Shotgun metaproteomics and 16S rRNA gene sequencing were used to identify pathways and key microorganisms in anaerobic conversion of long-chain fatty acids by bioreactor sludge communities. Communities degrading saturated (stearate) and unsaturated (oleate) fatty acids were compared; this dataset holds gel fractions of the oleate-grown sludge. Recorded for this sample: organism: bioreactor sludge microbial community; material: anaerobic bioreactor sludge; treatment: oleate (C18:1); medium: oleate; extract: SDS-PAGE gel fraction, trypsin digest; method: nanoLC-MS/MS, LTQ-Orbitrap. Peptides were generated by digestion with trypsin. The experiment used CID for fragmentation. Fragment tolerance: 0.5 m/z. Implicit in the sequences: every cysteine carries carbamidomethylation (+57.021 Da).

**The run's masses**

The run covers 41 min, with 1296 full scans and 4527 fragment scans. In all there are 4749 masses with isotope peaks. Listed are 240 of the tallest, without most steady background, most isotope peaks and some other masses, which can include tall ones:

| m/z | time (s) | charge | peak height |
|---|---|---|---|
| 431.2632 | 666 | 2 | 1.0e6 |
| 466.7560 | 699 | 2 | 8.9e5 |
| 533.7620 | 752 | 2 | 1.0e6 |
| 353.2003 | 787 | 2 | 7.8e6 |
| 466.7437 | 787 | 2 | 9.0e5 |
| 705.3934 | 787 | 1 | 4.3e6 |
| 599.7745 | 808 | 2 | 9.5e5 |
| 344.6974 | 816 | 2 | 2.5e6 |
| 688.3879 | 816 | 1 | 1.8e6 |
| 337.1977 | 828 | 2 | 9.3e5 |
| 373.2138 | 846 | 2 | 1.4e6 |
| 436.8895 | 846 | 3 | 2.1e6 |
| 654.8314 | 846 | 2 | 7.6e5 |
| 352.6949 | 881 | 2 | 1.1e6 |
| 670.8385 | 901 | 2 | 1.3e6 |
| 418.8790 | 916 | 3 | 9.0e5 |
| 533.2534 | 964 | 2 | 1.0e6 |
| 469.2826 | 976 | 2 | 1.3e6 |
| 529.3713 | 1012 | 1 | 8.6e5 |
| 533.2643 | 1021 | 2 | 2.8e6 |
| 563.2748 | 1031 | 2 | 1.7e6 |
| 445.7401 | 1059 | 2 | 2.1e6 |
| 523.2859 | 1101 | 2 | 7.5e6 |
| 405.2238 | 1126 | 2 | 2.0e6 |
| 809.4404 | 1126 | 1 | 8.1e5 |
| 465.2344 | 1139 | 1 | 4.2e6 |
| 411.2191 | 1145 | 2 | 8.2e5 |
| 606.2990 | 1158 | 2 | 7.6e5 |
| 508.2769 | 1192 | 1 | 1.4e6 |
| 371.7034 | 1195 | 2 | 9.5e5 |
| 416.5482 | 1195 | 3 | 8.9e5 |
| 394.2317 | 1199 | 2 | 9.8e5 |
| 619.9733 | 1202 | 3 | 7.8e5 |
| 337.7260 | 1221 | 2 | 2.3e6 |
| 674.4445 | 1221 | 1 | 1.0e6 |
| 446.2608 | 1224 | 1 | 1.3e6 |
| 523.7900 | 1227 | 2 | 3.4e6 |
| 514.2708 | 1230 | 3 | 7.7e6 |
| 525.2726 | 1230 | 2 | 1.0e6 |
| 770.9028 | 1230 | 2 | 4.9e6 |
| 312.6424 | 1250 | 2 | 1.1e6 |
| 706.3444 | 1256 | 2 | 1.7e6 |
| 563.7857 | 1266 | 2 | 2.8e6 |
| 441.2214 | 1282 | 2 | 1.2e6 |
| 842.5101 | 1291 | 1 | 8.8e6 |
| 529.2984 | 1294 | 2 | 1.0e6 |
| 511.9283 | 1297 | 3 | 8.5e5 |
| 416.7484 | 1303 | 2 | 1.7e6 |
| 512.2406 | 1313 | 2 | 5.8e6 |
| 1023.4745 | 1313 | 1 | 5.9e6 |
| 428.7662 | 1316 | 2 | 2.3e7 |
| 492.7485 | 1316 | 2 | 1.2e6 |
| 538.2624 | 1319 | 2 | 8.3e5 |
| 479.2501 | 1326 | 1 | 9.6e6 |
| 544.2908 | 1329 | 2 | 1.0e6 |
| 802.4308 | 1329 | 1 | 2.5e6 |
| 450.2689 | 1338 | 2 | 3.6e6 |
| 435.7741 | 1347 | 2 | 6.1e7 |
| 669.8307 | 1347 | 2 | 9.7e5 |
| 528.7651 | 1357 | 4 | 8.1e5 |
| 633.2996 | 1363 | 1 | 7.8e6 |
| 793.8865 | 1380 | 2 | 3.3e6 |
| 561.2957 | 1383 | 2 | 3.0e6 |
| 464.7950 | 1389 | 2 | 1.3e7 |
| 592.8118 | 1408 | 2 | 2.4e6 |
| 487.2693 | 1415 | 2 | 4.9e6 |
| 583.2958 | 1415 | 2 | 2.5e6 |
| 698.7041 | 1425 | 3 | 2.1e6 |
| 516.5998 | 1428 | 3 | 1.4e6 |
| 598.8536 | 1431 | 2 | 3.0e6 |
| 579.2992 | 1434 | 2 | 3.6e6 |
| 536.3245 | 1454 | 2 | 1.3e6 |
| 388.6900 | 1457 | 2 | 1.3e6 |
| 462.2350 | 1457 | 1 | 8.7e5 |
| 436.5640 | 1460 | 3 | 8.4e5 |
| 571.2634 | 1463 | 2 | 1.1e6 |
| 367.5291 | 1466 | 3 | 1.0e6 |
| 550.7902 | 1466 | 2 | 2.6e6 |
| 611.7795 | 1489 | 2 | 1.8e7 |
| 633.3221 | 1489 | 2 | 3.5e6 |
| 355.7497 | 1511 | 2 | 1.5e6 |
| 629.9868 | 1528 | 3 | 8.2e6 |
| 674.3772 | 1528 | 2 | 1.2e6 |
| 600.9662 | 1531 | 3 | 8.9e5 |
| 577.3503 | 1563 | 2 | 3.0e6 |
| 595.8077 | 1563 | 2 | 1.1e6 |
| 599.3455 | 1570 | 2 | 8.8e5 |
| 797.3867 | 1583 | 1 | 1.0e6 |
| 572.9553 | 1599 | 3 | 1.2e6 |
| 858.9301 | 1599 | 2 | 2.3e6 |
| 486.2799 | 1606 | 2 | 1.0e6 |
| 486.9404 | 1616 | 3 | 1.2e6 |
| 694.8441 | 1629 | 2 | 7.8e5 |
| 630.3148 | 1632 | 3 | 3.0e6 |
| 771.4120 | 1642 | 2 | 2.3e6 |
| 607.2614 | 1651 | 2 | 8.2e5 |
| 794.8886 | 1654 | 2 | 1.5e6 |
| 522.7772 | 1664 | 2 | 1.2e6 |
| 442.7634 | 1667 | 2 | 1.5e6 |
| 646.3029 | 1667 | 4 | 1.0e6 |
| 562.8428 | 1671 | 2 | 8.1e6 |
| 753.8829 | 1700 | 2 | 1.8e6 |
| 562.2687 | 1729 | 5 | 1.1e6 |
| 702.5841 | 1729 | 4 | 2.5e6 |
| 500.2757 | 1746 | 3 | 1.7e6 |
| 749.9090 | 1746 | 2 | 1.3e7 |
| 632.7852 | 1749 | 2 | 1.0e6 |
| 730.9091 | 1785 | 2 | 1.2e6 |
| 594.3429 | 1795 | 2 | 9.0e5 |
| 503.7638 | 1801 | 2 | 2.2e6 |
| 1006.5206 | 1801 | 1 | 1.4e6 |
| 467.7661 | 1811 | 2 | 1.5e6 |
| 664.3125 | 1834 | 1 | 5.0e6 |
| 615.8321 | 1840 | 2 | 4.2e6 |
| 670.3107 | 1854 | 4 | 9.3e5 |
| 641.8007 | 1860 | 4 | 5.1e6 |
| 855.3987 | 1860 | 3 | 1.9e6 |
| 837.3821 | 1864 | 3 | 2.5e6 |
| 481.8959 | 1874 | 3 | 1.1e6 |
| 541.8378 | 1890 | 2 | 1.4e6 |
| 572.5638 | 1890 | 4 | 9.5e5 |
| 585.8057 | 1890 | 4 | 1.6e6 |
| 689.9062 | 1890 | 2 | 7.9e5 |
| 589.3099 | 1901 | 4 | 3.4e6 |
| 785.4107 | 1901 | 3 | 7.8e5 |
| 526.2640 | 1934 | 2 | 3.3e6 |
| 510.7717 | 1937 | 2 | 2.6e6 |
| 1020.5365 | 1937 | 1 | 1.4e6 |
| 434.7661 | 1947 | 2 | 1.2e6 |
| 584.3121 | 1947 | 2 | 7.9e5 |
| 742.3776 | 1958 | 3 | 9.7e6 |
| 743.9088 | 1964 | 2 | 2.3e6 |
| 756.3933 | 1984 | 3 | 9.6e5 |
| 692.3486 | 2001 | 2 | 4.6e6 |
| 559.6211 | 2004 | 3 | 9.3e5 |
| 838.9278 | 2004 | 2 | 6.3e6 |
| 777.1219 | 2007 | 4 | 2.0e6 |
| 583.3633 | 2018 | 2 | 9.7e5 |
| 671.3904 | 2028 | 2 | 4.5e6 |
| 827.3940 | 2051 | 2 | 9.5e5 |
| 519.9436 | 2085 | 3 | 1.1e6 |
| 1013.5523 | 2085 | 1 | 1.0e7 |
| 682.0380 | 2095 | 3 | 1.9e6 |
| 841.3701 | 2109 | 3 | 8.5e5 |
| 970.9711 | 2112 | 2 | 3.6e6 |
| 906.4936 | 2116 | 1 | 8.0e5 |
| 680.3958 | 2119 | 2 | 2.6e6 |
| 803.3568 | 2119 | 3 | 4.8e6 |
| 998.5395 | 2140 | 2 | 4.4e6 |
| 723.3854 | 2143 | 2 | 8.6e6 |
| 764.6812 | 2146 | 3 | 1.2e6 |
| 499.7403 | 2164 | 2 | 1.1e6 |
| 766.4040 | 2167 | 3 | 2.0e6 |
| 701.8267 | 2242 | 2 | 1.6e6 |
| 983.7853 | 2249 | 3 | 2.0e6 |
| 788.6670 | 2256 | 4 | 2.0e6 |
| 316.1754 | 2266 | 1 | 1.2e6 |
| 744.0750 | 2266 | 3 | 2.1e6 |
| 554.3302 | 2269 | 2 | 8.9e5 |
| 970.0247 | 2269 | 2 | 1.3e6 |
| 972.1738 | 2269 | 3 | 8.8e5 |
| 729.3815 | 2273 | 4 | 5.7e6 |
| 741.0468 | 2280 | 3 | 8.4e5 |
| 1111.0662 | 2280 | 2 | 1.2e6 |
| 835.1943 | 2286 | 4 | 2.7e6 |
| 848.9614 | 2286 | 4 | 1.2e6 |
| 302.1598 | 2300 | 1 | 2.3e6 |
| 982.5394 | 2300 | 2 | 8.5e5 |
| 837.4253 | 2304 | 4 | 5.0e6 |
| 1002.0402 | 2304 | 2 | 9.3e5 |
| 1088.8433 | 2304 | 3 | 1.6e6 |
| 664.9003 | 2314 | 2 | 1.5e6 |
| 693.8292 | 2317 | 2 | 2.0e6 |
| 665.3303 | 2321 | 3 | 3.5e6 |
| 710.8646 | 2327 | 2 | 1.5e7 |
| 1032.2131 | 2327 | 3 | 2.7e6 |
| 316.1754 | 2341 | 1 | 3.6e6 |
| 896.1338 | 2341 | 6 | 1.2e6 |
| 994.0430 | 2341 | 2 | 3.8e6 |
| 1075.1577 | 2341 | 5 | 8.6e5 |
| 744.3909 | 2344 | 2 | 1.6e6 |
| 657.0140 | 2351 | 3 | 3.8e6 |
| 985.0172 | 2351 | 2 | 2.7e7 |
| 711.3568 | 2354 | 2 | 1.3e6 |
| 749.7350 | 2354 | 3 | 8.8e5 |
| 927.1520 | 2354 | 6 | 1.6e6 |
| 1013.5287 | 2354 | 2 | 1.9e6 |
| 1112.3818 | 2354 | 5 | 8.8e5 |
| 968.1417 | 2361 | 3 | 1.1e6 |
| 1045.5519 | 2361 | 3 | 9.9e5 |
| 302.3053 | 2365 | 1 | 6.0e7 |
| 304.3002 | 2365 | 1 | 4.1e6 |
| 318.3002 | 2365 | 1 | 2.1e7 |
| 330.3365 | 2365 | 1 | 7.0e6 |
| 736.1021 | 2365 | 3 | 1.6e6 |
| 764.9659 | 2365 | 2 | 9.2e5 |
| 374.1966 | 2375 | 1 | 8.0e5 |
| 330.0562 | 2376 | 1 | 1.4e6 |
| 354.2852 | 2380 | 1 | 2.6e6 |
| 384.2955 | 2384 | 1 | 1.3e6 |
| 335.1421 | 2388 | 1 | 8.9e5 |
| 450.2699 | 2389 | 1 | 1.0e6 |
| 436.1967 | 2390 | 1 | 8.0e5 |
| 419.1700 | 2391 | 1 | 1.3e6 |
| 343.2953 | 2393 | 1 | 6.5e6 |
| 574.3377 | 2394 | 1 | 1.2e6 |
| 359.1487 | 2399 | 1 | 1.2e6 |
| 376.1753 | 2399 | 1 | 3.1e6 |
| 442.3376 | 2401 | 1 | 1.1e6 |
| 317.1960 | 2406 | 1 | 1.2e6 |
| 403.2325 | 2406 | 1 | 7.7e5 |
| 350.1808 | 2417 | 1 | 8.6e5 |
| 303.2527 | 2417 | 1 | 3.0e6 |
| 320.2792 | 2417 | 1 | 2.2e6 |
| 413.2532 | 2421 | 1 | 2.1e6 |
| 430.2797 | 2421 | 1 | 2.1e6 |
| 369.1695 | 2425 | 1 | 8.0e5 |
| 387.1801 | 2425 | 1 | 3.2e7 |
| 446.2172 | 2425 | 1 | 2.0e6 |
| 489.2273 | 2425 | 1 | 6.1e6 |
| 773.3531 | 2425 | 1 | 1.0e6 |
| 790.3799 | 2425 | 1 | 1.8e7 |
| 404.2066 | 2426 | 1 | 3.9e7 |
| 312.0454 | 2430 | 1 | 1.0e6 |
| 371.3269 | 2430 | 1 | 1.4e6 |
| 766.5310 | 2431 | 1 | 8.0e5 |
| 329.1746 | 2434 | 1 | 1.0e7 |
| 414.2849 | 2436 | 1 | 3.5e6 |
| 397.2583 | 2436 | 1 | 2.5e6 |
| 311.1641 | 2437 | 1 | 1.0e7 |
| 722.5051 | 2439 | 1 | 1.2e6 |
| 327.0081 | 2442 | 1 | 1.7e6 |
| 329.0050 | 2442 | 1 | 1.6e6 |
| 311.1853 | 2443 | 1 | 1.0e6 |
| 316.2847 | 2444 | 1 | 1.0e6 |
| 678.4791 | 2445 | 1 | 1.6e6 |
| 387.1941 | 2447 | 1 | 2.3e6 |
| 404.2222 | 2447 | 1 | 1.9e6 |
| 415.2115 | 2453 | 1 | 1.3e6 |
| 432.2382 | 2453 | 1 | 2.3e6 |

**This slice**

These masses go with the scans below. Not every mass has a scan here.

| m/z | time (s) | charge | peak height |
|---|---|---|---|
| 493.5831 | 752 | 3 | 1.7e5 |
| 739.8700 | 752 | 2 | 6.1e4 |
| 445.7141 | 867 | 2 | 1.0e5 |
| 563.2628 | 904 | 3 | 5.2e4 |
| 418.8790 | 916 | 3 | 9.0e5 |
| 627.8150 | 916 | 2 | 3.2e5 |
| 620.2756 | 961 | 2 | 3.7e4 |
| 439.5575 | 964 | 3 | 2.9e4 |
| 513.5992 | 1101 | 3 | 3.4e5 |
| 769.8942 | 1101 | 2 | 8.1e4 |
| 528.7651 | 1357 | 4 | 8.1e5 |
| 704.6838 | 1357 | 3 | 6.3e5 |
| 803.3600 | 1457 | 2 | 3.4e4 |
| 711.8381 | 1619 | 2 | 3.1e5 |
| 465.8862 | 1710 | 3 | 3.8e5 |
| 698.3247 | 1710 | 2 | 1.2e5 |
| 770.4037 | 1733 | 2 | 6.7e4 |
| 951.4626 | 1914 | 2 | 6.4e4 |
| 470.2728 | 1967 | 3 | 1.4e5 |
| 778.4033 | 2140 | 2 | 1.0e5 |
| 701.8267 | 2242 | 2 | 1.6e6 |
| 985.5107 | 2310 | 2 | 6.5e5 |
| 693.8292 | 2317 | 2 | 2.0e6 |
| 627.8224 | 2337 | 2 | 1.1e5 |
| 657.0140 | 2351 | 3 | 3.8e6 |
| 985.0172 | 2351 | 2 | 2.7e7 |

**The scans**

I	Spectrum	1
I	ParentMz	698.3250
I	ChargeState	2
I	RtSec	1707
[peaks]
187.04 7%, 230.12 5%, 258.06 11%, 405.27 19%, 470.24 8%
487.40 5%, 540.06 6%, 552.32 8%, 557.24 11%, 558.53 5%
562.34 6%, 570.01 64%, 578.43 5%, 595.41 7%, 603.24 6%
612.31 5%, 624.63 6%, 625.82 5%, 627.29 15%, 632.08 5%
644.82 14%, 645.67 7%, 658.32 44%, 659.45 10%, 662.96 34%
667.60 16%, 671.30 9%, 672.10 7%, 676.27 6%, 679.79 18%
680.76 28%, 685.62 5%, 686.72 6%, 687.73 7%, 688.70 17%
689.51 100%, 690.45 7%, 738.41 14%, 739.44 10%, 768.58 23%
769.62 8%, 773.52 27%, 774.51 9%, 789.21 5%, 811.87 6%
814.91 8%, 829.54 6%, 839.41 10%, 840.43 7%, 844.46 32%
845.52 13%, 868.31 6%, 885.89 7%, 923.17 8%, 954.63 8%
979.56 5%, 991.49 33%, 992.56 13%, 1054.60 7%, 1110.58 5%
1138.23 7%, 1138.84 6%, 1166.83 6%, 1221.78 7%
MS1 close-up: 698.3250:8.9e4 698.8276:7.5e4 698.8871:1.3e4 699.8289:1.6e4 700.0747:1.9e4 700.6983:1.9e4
Leading candidate: AWFFADTSGTHR 0.99
Fragment annotation: 689.51 is parent-H2O++ | 570.01 is y10++ | 658.32 is y6 | 662.96 is y11++ | 991.49 is y9 | 844.46 is y8 | 773.52 is y7 | 405.27 is b3 | 738.41 is b6 | 992.56 is y9 isotope | 845.52 is y8 isotope | 557.24 is y5 | 258.06 is b2 | 839.41 is b7 | 659.45 is y6 isotope | 774.51 is y7 isotope | 552.32 is b4 | 470.24 is y4 | 840.43 is b7 isotope | 595.41 is a5 | 230.12 is a2

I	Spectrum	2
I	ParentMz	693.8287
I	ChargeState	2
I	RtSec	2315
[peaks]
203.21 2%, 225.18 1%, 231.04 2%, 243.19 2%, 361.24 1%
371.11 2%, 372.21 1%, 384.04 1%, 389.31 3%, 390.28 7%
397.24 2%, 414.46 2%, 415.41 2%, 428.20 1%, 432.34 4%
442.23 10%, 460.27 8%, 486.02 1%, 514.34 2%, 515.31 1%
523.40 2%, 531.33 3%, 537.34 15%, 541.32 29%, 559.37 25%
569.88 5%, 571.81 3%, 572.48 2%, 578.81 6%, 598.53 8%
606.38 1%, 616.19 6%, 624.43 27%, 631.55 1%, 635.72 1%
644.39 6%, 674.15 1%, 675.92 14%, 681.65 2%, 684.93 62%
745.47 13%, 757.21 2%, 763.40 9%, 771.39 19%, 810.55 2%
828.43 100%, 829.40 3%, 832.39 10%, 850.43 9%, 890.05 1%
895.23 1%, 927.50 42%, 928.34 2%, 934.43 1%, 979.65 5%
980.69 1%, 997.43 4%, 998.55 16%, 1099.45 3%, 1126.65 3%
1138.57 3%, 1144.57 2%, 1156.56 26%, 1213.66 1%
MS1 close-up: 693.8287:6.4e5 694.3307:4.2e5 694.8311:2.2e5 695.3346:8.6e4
Leading candidate: VMGTAVGFSFFSH 0.99
Fragment annotation: 828.43 is y7 | 684.93 is parent-H2O++ | 927.50 is y8 | 541.32 is b6-H2O | 624.43 is y5 | 1156.56 is y11 | 559.37 is b6 | 771.39 is y6 | 998.55 is y9 | 537.34 is y4 | 745.47 is b8-H2O | 442.23 is b5-H2O | 832.39 is b9-H2O | 763.40 is b8 | 850.43 is b9 | 460.27 is b5 | 390.28 is y3 | 644.39 is y12++ | 578.81 is y11++ | 979.65 is b10-H2O | 569.88 is y11-H2O++ | 432.34 is a5 | 997.43 is b10 | 531.33 is a6 | 829.40 is y7 isotope | 1099.45 is y10 | 389.31 is b4 | 1126.65 is b11-H2O | 1138.57 is y11-H2O | 1144.57 is b11 | 810.55 is y7-H2O | 203.21 is a2 | 928.34 is y8 isotope | 243.19 is y2 | 231.04 is b2 | 1213.66 is b12-H2O | 980.69 is b10-H2O isotope

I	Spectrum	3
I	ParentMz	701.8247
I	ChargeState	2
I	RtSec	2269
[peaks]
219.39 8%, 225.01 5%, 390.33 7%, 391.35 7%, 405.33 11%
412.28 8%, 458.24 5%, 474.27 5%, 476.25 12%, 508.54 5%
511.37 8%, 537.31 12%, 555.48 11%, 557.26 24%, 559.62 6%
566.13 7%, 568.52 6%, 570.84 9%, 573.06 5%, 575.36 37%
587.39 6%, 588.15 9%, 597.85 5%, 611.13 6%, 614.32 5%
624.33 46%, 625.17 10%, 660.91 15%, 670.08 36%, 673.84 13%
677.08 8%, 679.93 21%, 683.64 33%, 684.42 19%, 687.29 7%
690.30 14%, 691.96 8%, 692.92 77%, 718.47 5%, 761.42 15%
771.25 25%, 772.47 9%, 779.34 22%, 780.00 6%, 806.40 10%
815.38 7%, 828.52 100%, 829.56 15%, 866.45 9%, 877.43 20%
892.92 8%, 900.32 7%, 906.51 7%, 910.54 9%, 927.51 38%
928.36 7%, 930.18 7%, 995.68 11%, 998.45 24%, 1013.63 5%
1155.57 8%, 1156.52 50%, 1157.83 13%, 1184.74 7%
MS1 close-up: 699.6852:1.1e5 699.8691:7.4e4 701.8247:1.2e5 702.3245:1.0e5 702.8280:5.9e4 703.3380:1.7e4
Against scan 2, this peptide measures about 15.99 Da heavier. Shared peaks include scan 2's y3, y4, y5, y6, y7, y8, y9 and y11. Moved by the same mass: scan 2's b4 to 405.33, b5 to 476.25, b6 to 575.36, b8 to 779.34, b9 to 866.45.
Leading candidate: VM(ox)GTAVGFSFFSH 0.99
Fragment annotation: 828.52 is y7 | 692.92 is parent-H2O++ | 1156.52 is y11 | 624.33 is y5 | 927.51 is y8 | 575.36 is b6 | 771.25 is y6 | 998.45 is y9 | 557.26 is b6-H2O | 779.34 is b8 | 761.42 is b8-H2O | 829.56 is y7 isotope | 537.31 is y4 | 476.25 is b5 | 405.33 is b4 | 625.17 is y5 isotope | 866.45 is b9 | 928.36 is y8 isotope | 390.33 is y3 | 1013.63 is b10 | 225.01 is y2-H2O | 458.24 is b5-H2O | 614.32 is b7-H2O

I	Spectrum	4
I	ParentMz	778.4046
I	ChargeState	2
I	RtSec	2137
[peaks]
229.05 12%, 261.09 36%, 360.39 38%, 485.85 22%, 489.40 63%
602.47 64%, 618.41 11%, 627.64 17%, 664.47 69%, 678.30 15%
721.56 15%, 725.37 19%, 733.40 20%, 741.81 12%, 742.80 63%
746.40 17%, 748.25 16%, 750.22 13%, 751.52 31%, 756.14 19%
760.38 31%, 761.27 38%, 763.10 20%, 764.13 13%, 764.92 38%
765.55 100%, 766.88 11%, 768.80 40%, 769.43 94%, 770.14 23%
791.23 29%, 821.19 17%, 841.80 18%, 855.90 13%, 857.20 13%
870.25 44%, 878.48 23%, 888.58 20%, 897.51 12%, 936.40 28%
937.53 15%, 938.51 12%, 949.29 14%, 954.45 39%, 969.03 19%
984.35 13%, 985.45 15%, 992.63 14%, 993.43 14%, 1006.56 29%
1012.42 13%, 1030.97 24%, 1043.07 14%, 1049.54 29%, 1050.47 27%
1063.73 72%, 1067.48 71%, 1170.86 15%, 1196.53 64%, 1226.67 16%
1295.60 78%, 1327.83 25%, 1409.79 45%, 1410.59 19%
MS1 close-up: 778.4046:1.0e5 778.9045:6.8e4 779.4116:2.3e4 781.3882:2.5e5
Leading candidate: DITYGQLYIEVNK 0.99
Fragment annotation: 765.55 is y6 | 769.43 is parent-H2O++ | 1295.60 is b11 | 1063.73 is y9 | 1067.48 is b9 | 664.47 is y11++ | 602.47 is y5 | 1196.53 is b10 | 489.40 is y4 | 1409.79 is b12 | 954.45 is b8 | 360.39 is y3 | 261.09 is y2 | 1049.54 is b9-H2O | 1006.56 is y8 | 791.23 is b7 | 936.40 is b8-H2O | 1327.83 is y11 | 878.48 is y7 | 1226.67 is y10 | 678.30 is b6 | 937.53 is b8-H2O isotope | 229.05 is b2

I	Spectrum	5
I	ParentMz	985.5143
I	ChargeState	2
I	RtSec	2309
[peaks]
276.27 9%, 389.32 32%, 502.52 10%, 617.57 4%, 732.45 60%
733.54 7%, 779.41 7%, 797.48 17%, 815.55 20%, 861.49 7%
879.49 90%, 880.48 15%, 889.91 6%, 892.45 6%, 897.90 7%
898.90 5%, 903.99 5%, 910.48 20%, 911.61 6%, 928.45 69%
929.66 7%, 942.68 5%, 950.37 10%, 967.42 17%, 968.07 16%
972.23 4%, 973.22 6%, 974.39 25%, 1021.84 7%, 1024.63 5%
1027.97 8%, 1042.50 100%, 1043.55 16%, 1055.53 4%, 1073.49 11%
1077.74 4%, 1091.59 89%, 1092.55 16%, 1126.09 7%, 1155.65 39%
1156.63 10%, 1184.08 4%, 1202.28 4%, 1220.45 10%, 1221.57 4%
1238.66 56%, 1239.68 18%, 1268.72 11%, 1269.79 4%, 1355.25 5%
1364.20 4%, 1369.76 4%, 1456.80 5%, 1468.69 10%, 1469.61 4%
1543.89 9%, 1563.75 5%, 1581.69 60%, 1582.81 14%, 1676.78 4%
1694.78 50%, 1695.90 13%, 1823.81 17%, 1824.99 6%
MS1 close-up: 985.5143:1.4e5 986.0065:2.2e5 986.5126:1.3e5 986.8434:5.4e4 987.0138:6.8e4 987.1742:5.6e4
Leading candidate: GAQAVSSTLLYFN(deam)DIIEK 0.98
Fragment annotation: 1042.50 is y8 | 879.49 is y7 | 1091.59 is b11 | 928.45 is b10 | 1581.69 is b15 | 732.45 is y6 | 1238.66 is b12 | 1694.78 is b16 | 1155.65 is y9 | 389.32 is y3 | 815.55 is b9 | 910.48 is b10-H2O | 1239.68 is b12 isotope | 797.48 is b9-H2O | 1823.81 is b17 | 1092.55 is b11 isotope | 1043.55 is y8 isotope | 880.48 is y7 isotope | 1582.81 is b15 isotope | 1695.90 is b16 isotope | 1268.72 is y10 | 1073.49 is b11-H2O | 1220.45 is b12-H2O | 502.52 is y4 | 1156.63 is y9 isotope | 1468.69 is b14 | 276.27 is y2 | 1543.89 is y13 | 733.54 is y6 isotope | 861.49 is y7-H2O | 1563.75 is b15-H2O | 1456.80 is y12 | 1024.63 is y8-H2O | 617.57 is y5 | 1469.61 is b14 isotope | 1676.78 is b16-H2O | 1269.79 is y10 isotope | 1369.76 is y11

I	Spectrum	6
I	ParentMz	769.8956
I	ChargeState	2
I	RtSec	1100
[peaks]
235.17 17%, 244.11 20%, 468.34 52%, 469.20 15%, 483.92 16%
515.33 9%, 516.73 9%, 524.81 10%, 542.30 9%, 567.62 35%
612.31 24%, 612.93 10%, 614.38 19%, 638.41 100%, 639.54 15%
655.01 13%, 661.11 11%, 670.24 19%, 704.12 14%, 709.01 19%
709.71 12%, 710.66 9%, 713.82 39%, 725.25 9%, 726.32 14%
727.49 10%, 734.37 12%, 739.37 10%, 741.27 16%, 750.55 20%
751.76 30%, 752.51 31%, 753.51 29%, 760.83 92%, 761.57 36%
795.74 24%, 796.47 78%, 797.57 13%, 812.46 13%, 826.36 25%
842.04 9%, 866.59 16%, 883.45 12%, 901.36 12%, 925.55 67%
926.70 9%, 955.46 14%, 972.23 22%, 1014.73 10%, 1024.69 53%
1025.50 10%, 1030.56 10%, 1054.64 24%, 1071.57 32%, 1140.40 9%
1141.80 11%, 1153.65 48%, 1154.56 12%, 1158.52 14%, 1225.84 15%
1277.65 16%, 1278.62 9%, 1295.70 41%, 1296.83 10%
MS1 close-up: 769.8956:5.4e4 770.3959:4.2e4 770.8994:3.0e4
Leading candidate: ISNAEVESAAVSHPK 0.99
Fragment annotation: 638.41 is y6 | 760.83 is parent-H2O++ | 796.47 is y8 | 925.55 is y9 | 1024.69 is y10 | 468.34 is y4 | 1153.65 is y11 | 1295.70 is b13 | 713.82 is y14++ | 1071.57 is b11 | 1054.64 is b11-NH3 | 244.11 is y2 | 614.38 is b6 | 1277.65 is b13-H2O | 639.54 is y6 isotope | 469.20 is y4 isotope | 726.32 is b7-NH3 | 955.46 is b10-NH3 | 1158.52 is b12 | 797.57 is y8 isotope | 812.46 is b8-H2O | 883.45 is b9-H2O | 1154.56 is y11 isotope | 901.36 is b9 | 1296.83 is b13 isotope | 612.93 is y12++ | 1025.50 is y10 isotope | 926.70 is y9 isotope | 515.33 is b5

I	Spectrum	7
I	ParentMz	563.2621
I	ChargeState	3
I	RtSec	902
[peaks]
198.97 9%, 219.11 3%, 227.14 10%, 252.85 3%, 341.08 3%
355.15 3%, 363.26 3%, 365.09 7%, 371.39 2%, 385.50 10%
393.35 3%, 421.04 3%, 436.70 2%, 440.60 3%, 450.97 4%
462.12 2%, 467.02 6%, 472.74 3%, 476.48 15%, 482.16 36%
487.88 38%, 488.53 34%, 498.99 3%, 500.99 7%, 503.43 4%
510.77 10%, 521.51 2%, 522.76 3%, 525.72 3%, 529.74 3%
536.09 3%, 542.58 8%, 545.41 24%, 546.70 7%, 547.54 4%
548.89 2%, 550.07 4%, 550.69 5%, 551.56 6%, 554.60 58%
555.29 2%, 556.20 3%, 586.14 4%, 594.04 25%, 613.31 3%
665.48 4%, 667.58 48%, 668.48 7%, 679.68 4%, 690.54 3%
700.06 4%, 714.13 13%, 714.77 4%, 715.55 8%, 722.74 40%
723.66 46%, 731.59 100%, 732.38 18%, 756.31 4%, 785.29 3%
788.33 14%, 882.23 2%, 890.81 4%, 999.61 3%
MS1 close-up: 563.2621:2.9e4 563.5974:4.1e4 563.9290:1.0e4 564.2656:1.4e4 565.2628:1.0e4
Leading candidate: ILQM(ox)ADNTGATDEHR 0.99
Fragment annotation: 731.59 is y13++ | 667.58 is y12++ | 487.88 is y13+++ | 594.04 is y11++ | 545.41 is a5 | 788.33 is y14++ | 227.14 is b2 | 355.15 is b3 | 555.29 is b5-H2O

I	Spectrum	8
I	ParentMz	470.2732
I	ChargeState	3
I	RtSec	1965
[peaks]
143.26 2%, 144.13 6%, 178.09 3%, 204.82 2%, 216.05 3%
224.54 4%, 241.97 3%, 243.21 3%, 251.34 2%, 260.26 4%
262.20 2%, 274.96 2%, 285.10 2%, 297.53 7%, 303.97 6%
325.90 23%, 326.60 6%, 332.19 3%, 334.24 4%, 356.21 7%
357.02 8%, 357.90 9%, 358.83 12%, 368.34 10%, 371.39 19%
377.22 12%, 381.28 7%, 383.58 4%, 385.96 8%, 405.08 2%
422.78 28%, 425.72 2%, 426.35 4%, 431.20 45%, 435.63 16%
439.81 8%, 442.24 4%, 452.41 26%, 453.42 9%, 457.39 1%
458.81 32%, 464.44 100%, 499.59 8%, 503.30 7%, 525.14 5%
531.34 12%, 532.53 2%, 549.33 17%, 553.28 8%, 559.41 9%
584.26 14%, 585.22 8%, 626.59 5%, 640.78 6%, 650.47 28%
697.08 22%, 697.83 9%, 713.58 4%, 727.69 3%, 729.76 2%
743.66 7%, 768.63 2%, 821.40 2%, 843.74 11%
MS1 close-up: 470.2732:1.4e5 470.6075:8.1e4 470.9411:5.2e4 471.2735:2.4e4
Leading candidate: QIGLHPLTNFLR 0.98
Fragment annotation: 464.44 is parent-H2O+++ | 431.20 is y7++ or b8++ | 650.47 is y5 | 325.90 is y5++ | 549.33 is y4 or b5 | 584.26 is y10++ | 531.34 is b5-H2O or y4-H2O | 499.59 is y8++

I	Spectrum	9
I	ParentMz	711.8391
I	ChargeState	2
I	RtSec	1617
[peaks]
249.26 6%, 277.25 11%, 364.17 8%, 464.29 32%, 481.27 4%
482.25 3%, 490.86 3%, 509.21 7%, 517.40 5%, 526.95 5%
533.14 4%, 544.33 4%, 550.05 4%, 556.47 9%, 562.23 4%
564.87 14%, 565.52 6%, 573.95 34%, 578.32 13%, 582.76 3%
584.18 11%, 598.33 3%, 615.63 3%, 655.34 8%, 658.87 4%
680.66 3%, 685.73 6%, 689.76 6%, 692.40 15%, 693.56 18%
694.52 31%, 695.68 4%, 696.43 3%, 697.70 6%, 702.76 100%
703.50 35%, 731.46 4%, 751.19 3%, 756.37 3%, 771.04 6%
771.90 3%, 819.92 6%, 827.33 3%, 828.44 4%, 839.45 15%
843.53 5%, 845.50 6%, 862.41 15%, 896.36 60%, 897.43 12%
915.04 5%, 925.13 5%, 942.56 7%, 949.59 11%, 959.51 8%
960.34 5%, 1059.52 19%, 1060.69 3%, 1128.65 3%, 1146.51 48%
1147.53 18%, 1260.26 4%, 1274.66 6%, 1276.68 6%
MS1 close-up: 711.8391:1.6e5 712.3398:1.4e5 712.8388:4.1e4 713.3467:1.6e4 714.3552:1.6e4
Leading candidate: LYSYGFNNPGYK 0.99
Fragment annotation: 702.76 is parent-H2O++ | 896.36 is y8 | 1146.51 is y10 | 573.95 is y10++ | 464.29 is y4 | 1059.52 is y9 | 1147.53 is y10 isotope | 692.40 is y6 | 839.45 is y7 | 564.87 is y10-H2O++ | 578.32 is y5 | 897.43 is y8 isotope | 584.18 is b5 | 277.25 is b2 | 959.51 is b8 | 655.34 is y11++ | 364.17 is b3 | 509.21 is b4-H2O | 249.26 is a2 | 1276.68 is b11 | 845.50 is b7 | 960.34 is b8 isotope | 731.46 is b6 | 828.44 is b7-NH3 | 1060.69 is y9 isotope | 827.33 is b7-H2O

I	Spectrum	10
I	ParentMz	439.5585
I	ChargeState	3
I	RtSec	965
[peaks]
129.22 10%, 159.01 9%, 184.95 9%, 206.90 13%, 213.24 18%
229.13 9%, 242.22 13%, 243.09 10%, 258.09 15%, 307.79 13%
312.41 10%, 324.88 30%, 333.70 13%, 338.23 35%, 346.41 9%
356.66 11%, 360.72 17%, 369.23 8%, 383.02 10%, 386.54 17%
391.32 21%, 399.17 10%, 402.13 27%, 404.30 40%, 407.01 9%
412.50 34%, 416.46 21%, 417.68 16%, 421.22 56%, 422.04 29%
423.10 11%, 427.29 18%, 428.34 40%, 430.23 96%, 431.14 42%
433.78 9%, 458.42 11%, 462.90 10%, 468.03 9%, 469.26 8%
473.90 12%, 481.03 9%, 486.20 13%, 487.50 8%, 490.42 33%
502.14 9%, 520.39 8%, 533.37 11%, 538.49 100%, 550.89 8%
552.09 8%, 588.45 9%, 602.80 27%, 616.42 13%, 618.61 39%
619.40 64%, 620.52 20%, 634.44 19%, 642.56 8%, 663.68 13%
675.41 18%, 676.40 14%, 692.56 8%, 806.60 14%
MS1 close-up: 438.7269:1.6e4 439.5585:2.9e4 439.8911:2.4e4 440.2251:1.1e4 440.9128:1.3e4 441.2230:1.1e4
Leading candidate: LKDEGVSFEHR 0.60; something else 0.40
Fragment annotation: 538.49 is y9++ | 338.23 is y5++ | 416.46 is y7++ | 675.41 is y5 | 486.20 is b4 | 242.22 is b2 | 588.45 is y4 | 433.78 is parent-H2O+++ | 481.03 is y8++

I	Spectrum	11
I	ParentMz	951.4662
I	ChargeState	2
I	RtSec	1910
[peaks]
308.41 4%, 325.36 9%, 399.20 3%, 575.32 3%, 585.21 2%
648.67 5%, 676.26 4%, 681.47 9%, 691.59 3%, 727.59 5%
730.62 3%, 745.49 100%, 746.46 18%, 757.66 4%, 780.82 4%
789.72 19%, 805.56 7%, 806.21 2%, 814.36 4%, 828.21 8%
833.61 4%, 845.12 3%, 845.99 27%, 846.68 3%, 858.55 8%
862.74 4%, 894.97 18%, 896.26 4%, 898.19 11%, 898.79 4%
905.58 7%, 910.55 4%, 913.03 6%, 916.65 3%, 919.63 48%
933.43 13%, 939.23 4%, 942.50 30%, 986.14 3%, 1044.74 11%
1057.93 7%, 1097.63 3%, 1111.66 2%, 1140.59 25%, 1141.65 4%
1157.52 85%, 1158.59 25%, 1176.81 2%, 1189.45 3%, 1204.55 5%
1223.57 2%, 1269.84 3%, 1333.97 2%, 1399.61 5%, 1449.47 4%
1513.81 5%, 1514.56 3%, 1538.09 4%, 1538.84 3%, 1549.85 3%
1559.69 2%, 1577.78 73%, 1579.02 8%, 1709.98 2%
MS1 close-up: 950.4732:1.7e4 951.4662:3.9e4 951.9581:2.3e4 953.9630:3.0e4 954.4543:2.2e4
Leading candidate: NPIPFEM(ox)AQIPGPEM(ox)AK 0.75; NPIPFEM(ox)AQIP(ox)GPEMAK 0.15
Fragment annotation (best match): 745.49 is y7 | 1157.52 is b10 | 1577.78 is y14 | 942.50 is parent-H2O++ | 845.99 is y15++ | 1158.59 is b10 isotope | 1140.59 is b10-NH3 | 789.72 is y14++ | 746.46 is y7 isotope | 1044.74 is b9 | 325.36 is b3 | 681.47 is b6-NH3 | 858.55 is y8 | 727.59 is y7-H2O | 1204.55 is y11 | 308.41 is b3-NH3 | 1141.65 is b10-NH3 isotope | 916.65 is b8

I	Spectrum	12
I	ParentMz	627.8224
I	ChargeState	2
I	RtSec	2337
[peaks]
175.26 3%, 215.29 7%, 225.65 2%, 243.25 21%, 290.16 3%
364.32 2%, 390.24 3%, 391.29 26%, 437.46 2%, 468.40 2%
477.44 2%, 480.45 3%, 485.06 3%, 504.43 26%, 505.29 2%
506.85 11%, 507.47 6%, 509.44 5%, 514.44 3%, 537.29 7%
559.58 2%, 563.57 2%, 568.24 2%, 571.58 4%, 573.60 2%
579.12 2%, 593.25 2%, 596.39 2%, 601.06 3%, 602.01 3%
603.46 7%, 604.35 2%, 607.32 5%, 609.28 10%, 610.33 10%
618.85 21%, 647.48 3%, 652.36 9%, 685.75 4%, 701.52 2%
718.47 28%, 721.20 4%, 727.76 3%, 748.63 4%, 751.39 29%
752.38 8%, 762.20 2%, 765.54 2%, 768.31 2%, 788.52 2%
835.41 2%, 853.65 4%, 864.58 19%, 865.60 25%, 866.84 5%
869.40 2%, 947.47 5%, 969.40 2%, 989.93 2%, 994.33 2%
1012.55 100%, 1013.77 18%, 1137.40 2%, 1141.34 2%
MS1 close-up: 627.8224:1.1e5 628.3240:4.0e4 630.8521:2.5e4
Leading candidate: IEFFDVLTDR 0.99
Fragment annotation: 1012.55 is y8 | 751.39 is b6 | 718.47 is y6 | 504.43 is y4 | 391.29 is y3 | 865.60 is y7 | 618.85 is parent-H2O++ | 243.25 is b2 | 864.58 is b7 | 506.85 is y8++ | 652.36 is b5 | 752.38 is b6 isotope | 215.29 is a2 | 537.29 is b4 | 603.46 is y5 | 509.44 is a4 | 571.58 is y9++ | 290.16 is y2 | 390.24 is b3 | 175.26 is y1 | 604.35 is y5 isotope | 505.29 is y4 isotope

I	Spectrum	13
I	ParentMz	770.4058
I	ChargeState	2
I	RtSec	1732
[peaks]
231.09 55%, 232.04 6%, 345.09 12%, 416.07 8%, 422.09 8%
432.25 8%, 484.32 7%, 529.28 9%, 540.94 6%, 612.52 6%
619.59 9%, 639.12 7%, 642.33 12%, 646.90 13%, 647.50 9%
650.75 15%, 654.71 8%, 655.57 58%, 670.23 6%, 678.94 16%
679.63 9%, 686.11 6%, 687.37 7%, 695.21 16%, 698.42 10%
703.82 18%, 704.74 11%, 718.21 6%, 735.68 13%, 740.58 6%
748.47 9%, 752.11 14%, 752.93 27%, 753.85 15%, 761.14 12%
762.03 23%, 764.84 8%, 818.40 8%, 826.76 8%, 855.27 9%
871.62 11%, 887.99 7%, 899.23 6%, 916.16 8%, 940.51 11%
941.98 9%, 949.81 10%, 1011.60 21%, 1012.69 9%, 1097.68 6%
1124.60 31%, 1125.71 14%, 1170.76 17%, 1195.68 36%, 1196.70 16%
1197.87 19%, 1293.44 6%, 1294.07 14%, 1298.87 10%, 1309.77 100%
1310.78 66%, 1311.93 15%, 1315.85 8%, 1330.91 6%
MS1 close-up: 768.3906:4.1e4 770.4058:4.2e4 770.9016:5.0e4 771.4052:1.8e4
Leading candidate: ALGKPTGDLSALANPD 0.99
Fragment annotation: 1309.77 is b14 | 1310.78 is b14 isotope | 655.57 is b14++ | 231.09 is y2 | 1195.68 is b13 | 1124.60 is b12 | 1011.60 is b11 | 1196.70 is b13 isotope | 1125.71 is b12 isotope | 345.09 is y3 | 940.51 is b10 | 1012.69 is b11 isotope | 529.28 is y5 | 416.07 is y4 | 687.37 is y7 | 740.58 is b8

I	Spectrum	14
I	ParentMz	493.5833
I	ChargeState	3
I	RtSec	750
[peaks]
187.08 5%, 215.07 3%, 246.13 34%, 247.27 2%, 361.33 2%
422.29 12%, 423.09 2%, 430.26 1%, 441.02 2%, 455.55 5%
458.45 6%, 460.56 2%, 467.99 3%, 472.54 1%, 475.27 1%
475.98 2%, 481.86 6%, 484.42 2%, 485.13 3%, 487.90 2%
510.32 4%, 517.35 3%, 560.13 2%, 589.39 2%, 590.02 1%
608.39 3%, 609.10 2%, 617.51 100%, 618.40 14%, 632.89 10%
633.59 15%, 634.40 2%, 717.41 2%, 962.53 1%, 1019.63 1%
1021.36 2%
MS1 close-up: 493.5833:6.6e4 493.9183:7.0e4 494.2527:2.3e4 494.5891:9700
Leading candidate: DVSSKPNPHGVDAR 0.99
Fragment annotation: 617.51 is b12++ | 246.13 is y2 | 422.29 is y12+++ | 632.89 is y12++ | 455.55 is y13+++ | 187.08 is a2 | 510.32 is b10++ | 608.39 is b12-H2O++ | 215.07 is b2 | 560.13 is b11++ | 1019.63 is b10

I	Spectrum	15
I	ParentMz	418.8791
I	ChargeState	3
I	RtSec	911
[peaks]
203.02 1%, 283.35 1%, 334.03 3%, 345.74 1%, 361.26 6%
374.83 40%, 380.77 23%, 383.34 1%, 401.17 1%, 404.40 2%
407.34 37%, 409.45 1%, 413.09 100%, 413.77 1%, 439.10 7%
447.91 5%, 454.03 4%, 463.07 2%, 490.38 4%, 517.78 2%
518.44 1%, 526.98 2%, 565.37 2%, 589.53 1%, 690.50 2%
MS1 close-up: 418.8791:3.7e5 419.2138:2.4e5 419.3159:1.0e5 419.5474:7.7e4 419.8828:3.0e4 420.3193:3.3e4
Leading candidate: DSKPHTVEWR 0.99
Fragment annotation: 413.09 is parent-H2O+++ | 380.77 is y9+++ | 361.26 is y2 | 447.91 is b8++ | 454.03 is y7-H2O++ | 490.38 is y3 | 334.03 is b6++ | 526.98 is y8++ | 565.37 is b5 | 690.50 is y5

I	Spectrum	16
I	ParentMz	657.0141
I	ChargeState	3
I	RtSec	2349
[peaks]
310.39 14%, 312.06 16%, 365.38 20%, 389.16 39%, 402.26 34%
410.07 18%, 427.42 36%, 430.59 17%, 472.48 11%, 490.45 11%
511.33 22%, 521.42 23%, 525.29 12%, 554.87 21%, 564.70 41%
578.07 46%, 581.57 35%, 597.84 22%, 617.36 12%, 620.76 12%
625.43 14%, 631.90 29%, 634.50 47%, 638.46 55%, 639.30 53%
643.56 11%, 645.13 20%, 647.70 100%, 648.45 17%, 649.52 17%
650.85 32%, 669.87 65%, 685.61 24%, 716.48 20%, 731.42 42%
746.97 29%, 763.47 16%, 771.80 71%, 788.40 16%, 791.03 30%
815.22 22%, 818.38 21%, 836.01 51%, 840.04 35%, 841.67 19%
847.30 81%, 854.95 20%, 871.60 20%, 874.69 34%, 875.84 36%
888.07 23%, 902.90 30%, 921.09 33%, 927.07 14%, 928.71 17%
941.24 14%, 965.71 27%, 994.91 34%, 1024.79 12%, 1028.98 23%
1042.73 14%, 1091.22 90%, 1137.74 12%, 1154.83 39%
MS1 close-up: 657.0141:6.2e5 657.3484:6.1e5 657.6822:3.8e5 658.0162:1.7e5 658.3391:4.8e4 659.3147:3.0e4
Compared with scan 5, this peptide measures about 0.99 Da lighter. Recurring here: scan 5's b10, y3 and y5.
Leading candidate: GAQAVSSTLLYFNDIIEK 0.99
Fragment annotation: 847.30 is b16++ | 771.80 is y13++ | 634.50 is y10++ | 578.07 is y9++ | 731.42 is y6 | 389.16 is y3 | 1154.83 is y9 | 427.42 is b5 | 921.09 is y16++ | 791.03 is b15++ | 521.42 is y8++ | 928.71 is b10 | 617.36 is y5

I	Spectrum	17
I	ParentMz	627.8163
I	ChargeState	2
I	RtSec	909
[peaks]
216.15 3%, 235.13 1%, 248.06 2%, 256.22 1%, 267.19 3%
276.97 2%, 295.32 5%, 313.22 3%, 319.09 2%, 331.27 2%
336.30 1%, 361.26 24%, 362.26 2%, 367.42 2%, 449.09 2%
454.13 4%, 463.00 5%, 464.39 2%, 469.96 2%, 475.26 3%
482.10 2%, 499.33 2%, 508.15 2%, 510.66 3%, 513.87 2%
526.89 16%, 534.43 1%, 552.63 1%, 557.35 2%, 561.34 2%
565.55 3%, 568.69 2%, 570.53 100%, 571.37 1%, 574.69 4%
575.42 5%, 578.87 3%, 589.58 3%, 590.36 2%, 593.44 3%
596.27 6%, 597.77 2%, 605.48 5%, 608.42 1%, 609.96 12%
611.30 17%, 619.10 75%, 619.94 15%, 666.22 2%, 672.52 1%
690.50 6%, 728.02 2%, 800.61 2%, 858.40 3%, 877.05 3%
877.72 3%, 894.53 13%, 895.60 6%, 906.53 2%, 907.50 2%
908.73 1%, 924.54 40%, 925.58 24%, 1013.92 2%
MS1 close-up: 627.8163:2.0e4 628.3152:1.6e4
Same neutral mass as scan 15, in a different charge state and at about the same time. Recurring here: scan 15's y2, y5 and y8++.
Leading candidate: DSKPHTVEWR 0.98
Fragment annotation: 570.53 is y9++ | 619.10 is parent-H2O++ | 924.54 is y7 | 925.58 is y7 isotope | 361.26 is y2 | 526.89 is y8++ | 894.53 is b8 | 690.50 is y5 | 895.60 is b8 isotope | 463.00 is y7++ | 313.22 is b3-H2O | 907.50 is y7-NH3 | 906.53 is y7-H2O | 362.26 is y2 isotope

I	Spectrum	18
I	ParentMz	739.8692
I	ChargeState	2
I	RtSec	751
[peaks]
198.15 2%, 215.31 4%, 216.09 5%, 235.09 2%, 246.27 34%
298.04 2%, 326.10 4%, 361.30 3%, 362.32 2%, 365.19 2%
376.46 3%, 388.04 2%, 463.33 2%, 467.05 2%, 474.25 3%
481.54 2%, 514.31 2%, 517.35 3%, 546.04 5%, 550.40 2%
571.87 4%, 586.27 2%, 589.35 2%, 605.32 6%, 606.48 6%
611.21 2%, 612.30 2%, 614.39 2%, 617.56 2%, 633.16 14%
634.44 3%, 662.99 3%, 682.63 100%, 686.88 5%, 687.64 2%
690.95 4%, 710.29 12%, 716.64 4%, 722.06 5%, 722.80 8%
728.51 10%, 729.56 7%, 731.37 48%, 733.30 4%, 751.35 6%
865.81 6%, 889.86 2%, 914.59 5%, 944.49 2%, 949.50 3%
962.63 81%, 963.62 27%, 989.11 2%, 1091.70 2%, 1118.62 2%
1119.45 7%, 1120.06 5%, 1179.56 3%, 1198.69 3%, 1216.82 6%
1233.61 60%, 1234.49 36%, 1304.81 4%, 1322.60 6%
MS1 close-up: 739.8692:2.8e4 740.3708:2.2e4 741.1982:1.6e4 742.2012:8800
Same neutral mass as scan 14, in a different charge state and at about the same time. Recurring here: that scan's b2, y2 and y12++.
Leading candidate: DVSSKPNPHGVDAR 0.99
Fragment annotation: 682.63 is y13++ | 962.63 is y9 | 1233.61 is b12 | 1234.49 is b12 isotope | 246.27 is y2 | 963.62 is y9 isotope | 633.16 is y12++ | 710.29 is b7-H2O | 728.51 is b7 | 1216.82 is b12-NH3 | 546.04 is y10++ | 1304.81 is b13 | 215.31 is b2 | 376.46 is y7++

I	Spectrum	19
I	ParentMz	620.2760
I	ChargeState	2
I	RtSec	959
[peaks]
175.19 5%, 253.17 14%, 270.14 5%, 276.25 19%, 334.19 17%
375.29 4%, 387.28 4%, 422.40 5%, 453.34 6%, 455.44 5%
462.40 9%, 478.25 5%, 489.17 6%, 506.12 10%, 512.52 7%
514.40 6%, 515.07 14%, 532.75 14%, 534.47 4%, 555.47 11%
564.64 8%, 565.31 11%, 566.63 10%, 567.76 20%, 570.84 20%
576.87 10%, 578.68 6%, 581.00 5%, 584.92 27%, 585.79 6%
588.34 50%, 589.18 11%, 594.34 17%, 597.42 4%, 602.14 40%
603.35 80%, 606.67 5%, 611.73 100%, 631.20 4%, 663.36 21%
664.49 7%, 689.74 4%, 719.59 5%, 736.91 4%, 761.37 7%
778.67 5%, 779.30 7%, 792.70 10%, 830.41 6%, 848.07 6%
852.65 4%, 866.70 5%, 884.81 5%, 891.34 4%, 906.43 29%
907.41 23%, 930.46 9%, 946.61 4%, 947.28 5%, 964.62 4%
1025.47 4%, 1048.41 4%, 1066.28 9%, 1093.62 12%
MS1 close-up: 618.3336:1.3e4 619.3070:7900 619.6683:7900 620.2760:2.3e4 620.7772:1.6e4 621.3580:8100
Leading candidate: WM(ox)NESNSVTR 0.95
Fragment annotation: 611.73 is parent-H2O++ | 906.43 is y8 | 663.36 is y6 | 276.25 is y2 | 334.19 is b2 | 462.40 is y4 | 761.37 is b6-NH3 | 947.28 is b8-NH3 | 175.19 is y1 | 964.62 is b8 | 375.29 is y3 | 1048.41 is b9-NH3

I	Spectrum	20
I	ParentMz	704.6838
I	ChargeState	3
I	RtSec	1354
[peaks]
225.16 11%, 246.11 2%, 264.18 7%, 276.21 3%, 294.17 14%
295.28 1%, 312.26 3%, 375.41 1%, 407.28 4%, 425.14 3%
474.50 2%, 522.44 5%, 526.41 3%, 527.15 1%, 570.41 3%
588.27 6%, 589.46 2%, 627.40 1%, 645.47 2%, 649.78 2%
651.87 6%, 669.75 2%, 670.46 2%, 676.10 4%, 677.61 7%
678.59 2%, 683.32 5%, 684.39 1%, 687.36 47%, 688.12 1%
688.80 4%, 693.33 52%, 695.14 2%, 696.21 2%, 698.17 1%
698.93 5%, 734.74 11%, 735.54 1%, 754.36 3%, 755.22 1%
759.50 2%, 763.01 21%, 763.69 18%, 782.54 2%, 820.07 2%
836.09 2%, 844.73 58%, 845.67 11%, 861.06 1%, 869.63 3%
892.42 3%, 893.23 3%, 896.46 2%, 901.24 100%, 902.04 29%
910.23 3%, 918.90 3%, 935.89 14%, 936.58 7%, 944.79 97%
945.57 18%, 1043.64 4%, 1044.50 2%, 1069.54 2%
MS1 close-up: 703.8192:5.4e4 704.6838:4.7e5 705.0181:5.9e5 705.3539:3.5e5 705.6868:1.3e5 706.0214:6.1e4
Leading candidate: SHSIYGGGGPGVFNGNHVVTR 0.99
Fragment annotation: 901.24 is y18++ | 944.79 is y19++ | 844.73 is y17++ | 763.01 is y16++ | 935.89 is y19-H2O++ or y19-NH3++ | 294.17 is b3-H2O | 225.16 is b2 | 734.74 is y15++ | 677.61 is y13++ | 588.27 is b5 | 522.44 is y9++ | 407.28 is b4-H2O | 1043.64 is y9 | 276.21 is y2 | 312.26 is b3 | 869.63 is b18++ | 918.90 is b19++ | 425.14 is b4 | 782.54 is y7 | 820.07 is b17++ | 896.46 is y8 | 645.47 is b6 | 1069.54 is b12 | 1044.50 is y9 isotope | 589.46 is b5 isotope

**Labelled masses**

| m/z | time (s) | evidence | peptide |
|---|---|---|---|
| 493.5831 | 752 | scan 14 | DVSSKPNPHGVDAR |
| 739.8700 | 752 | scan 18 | DVSSKPNPHGVDAR |
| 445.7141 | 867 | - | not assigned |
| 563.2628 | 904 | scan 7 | ILQM(ox)ADNTGATDEHR |
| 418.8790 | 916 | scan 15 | DSKPHTVEWR |
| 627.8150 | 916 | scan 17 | DSKPHTVEWR |
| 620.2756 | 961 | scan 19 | WM(ox)NESNSVTR |
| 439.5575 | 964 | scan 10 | LKDEGVSFEHR (uncertain) |
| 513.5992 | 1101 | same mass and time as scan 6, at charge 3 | ISNAEVESAAVSHPK |
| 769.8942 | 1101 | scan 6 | ISNAEVESAAVSHPK |
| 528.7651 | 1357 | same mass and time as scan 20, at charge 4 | SHSIYGGGGPGVFNGNHVVTR |
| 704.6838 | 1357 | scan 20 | SHSIYGGGGPGVFNGNHVVTR |
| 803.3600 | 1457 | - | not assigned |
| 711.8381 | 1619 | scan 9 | LYSYGFNNPGYK |
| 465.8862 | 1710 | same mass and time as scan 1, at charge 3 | AWFFADTSGTHR |
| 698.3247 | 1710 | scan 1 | AWFFADTSGTHR |
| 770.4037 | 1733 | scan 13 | ALGKPTGDLSALANPD |
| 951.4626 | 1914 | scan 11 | NPIPFEM(ox)AQIPGPEM(ox)AK (site uncertain) |
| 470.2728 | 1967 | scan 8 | QIGLHPLTNFLR |
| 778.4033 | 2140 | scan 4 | DITYGQLYIEVNK |
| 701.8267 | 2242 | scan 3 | VM(ox)GTAVGFSFFSH |
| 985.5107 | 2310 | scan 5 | GAQAVSSTLLYFN(deam)DIIEK |
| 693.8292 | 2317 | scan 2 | VMGTAVGFSFFSH |
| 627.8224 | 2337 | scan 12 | IEFFDVLTDR |
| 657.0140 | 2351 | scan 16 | GAQAVSSTLLYFNDIIEK |
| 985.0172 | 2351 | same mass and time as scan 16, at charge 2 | GAQAVSSTLLYFNDIIEK |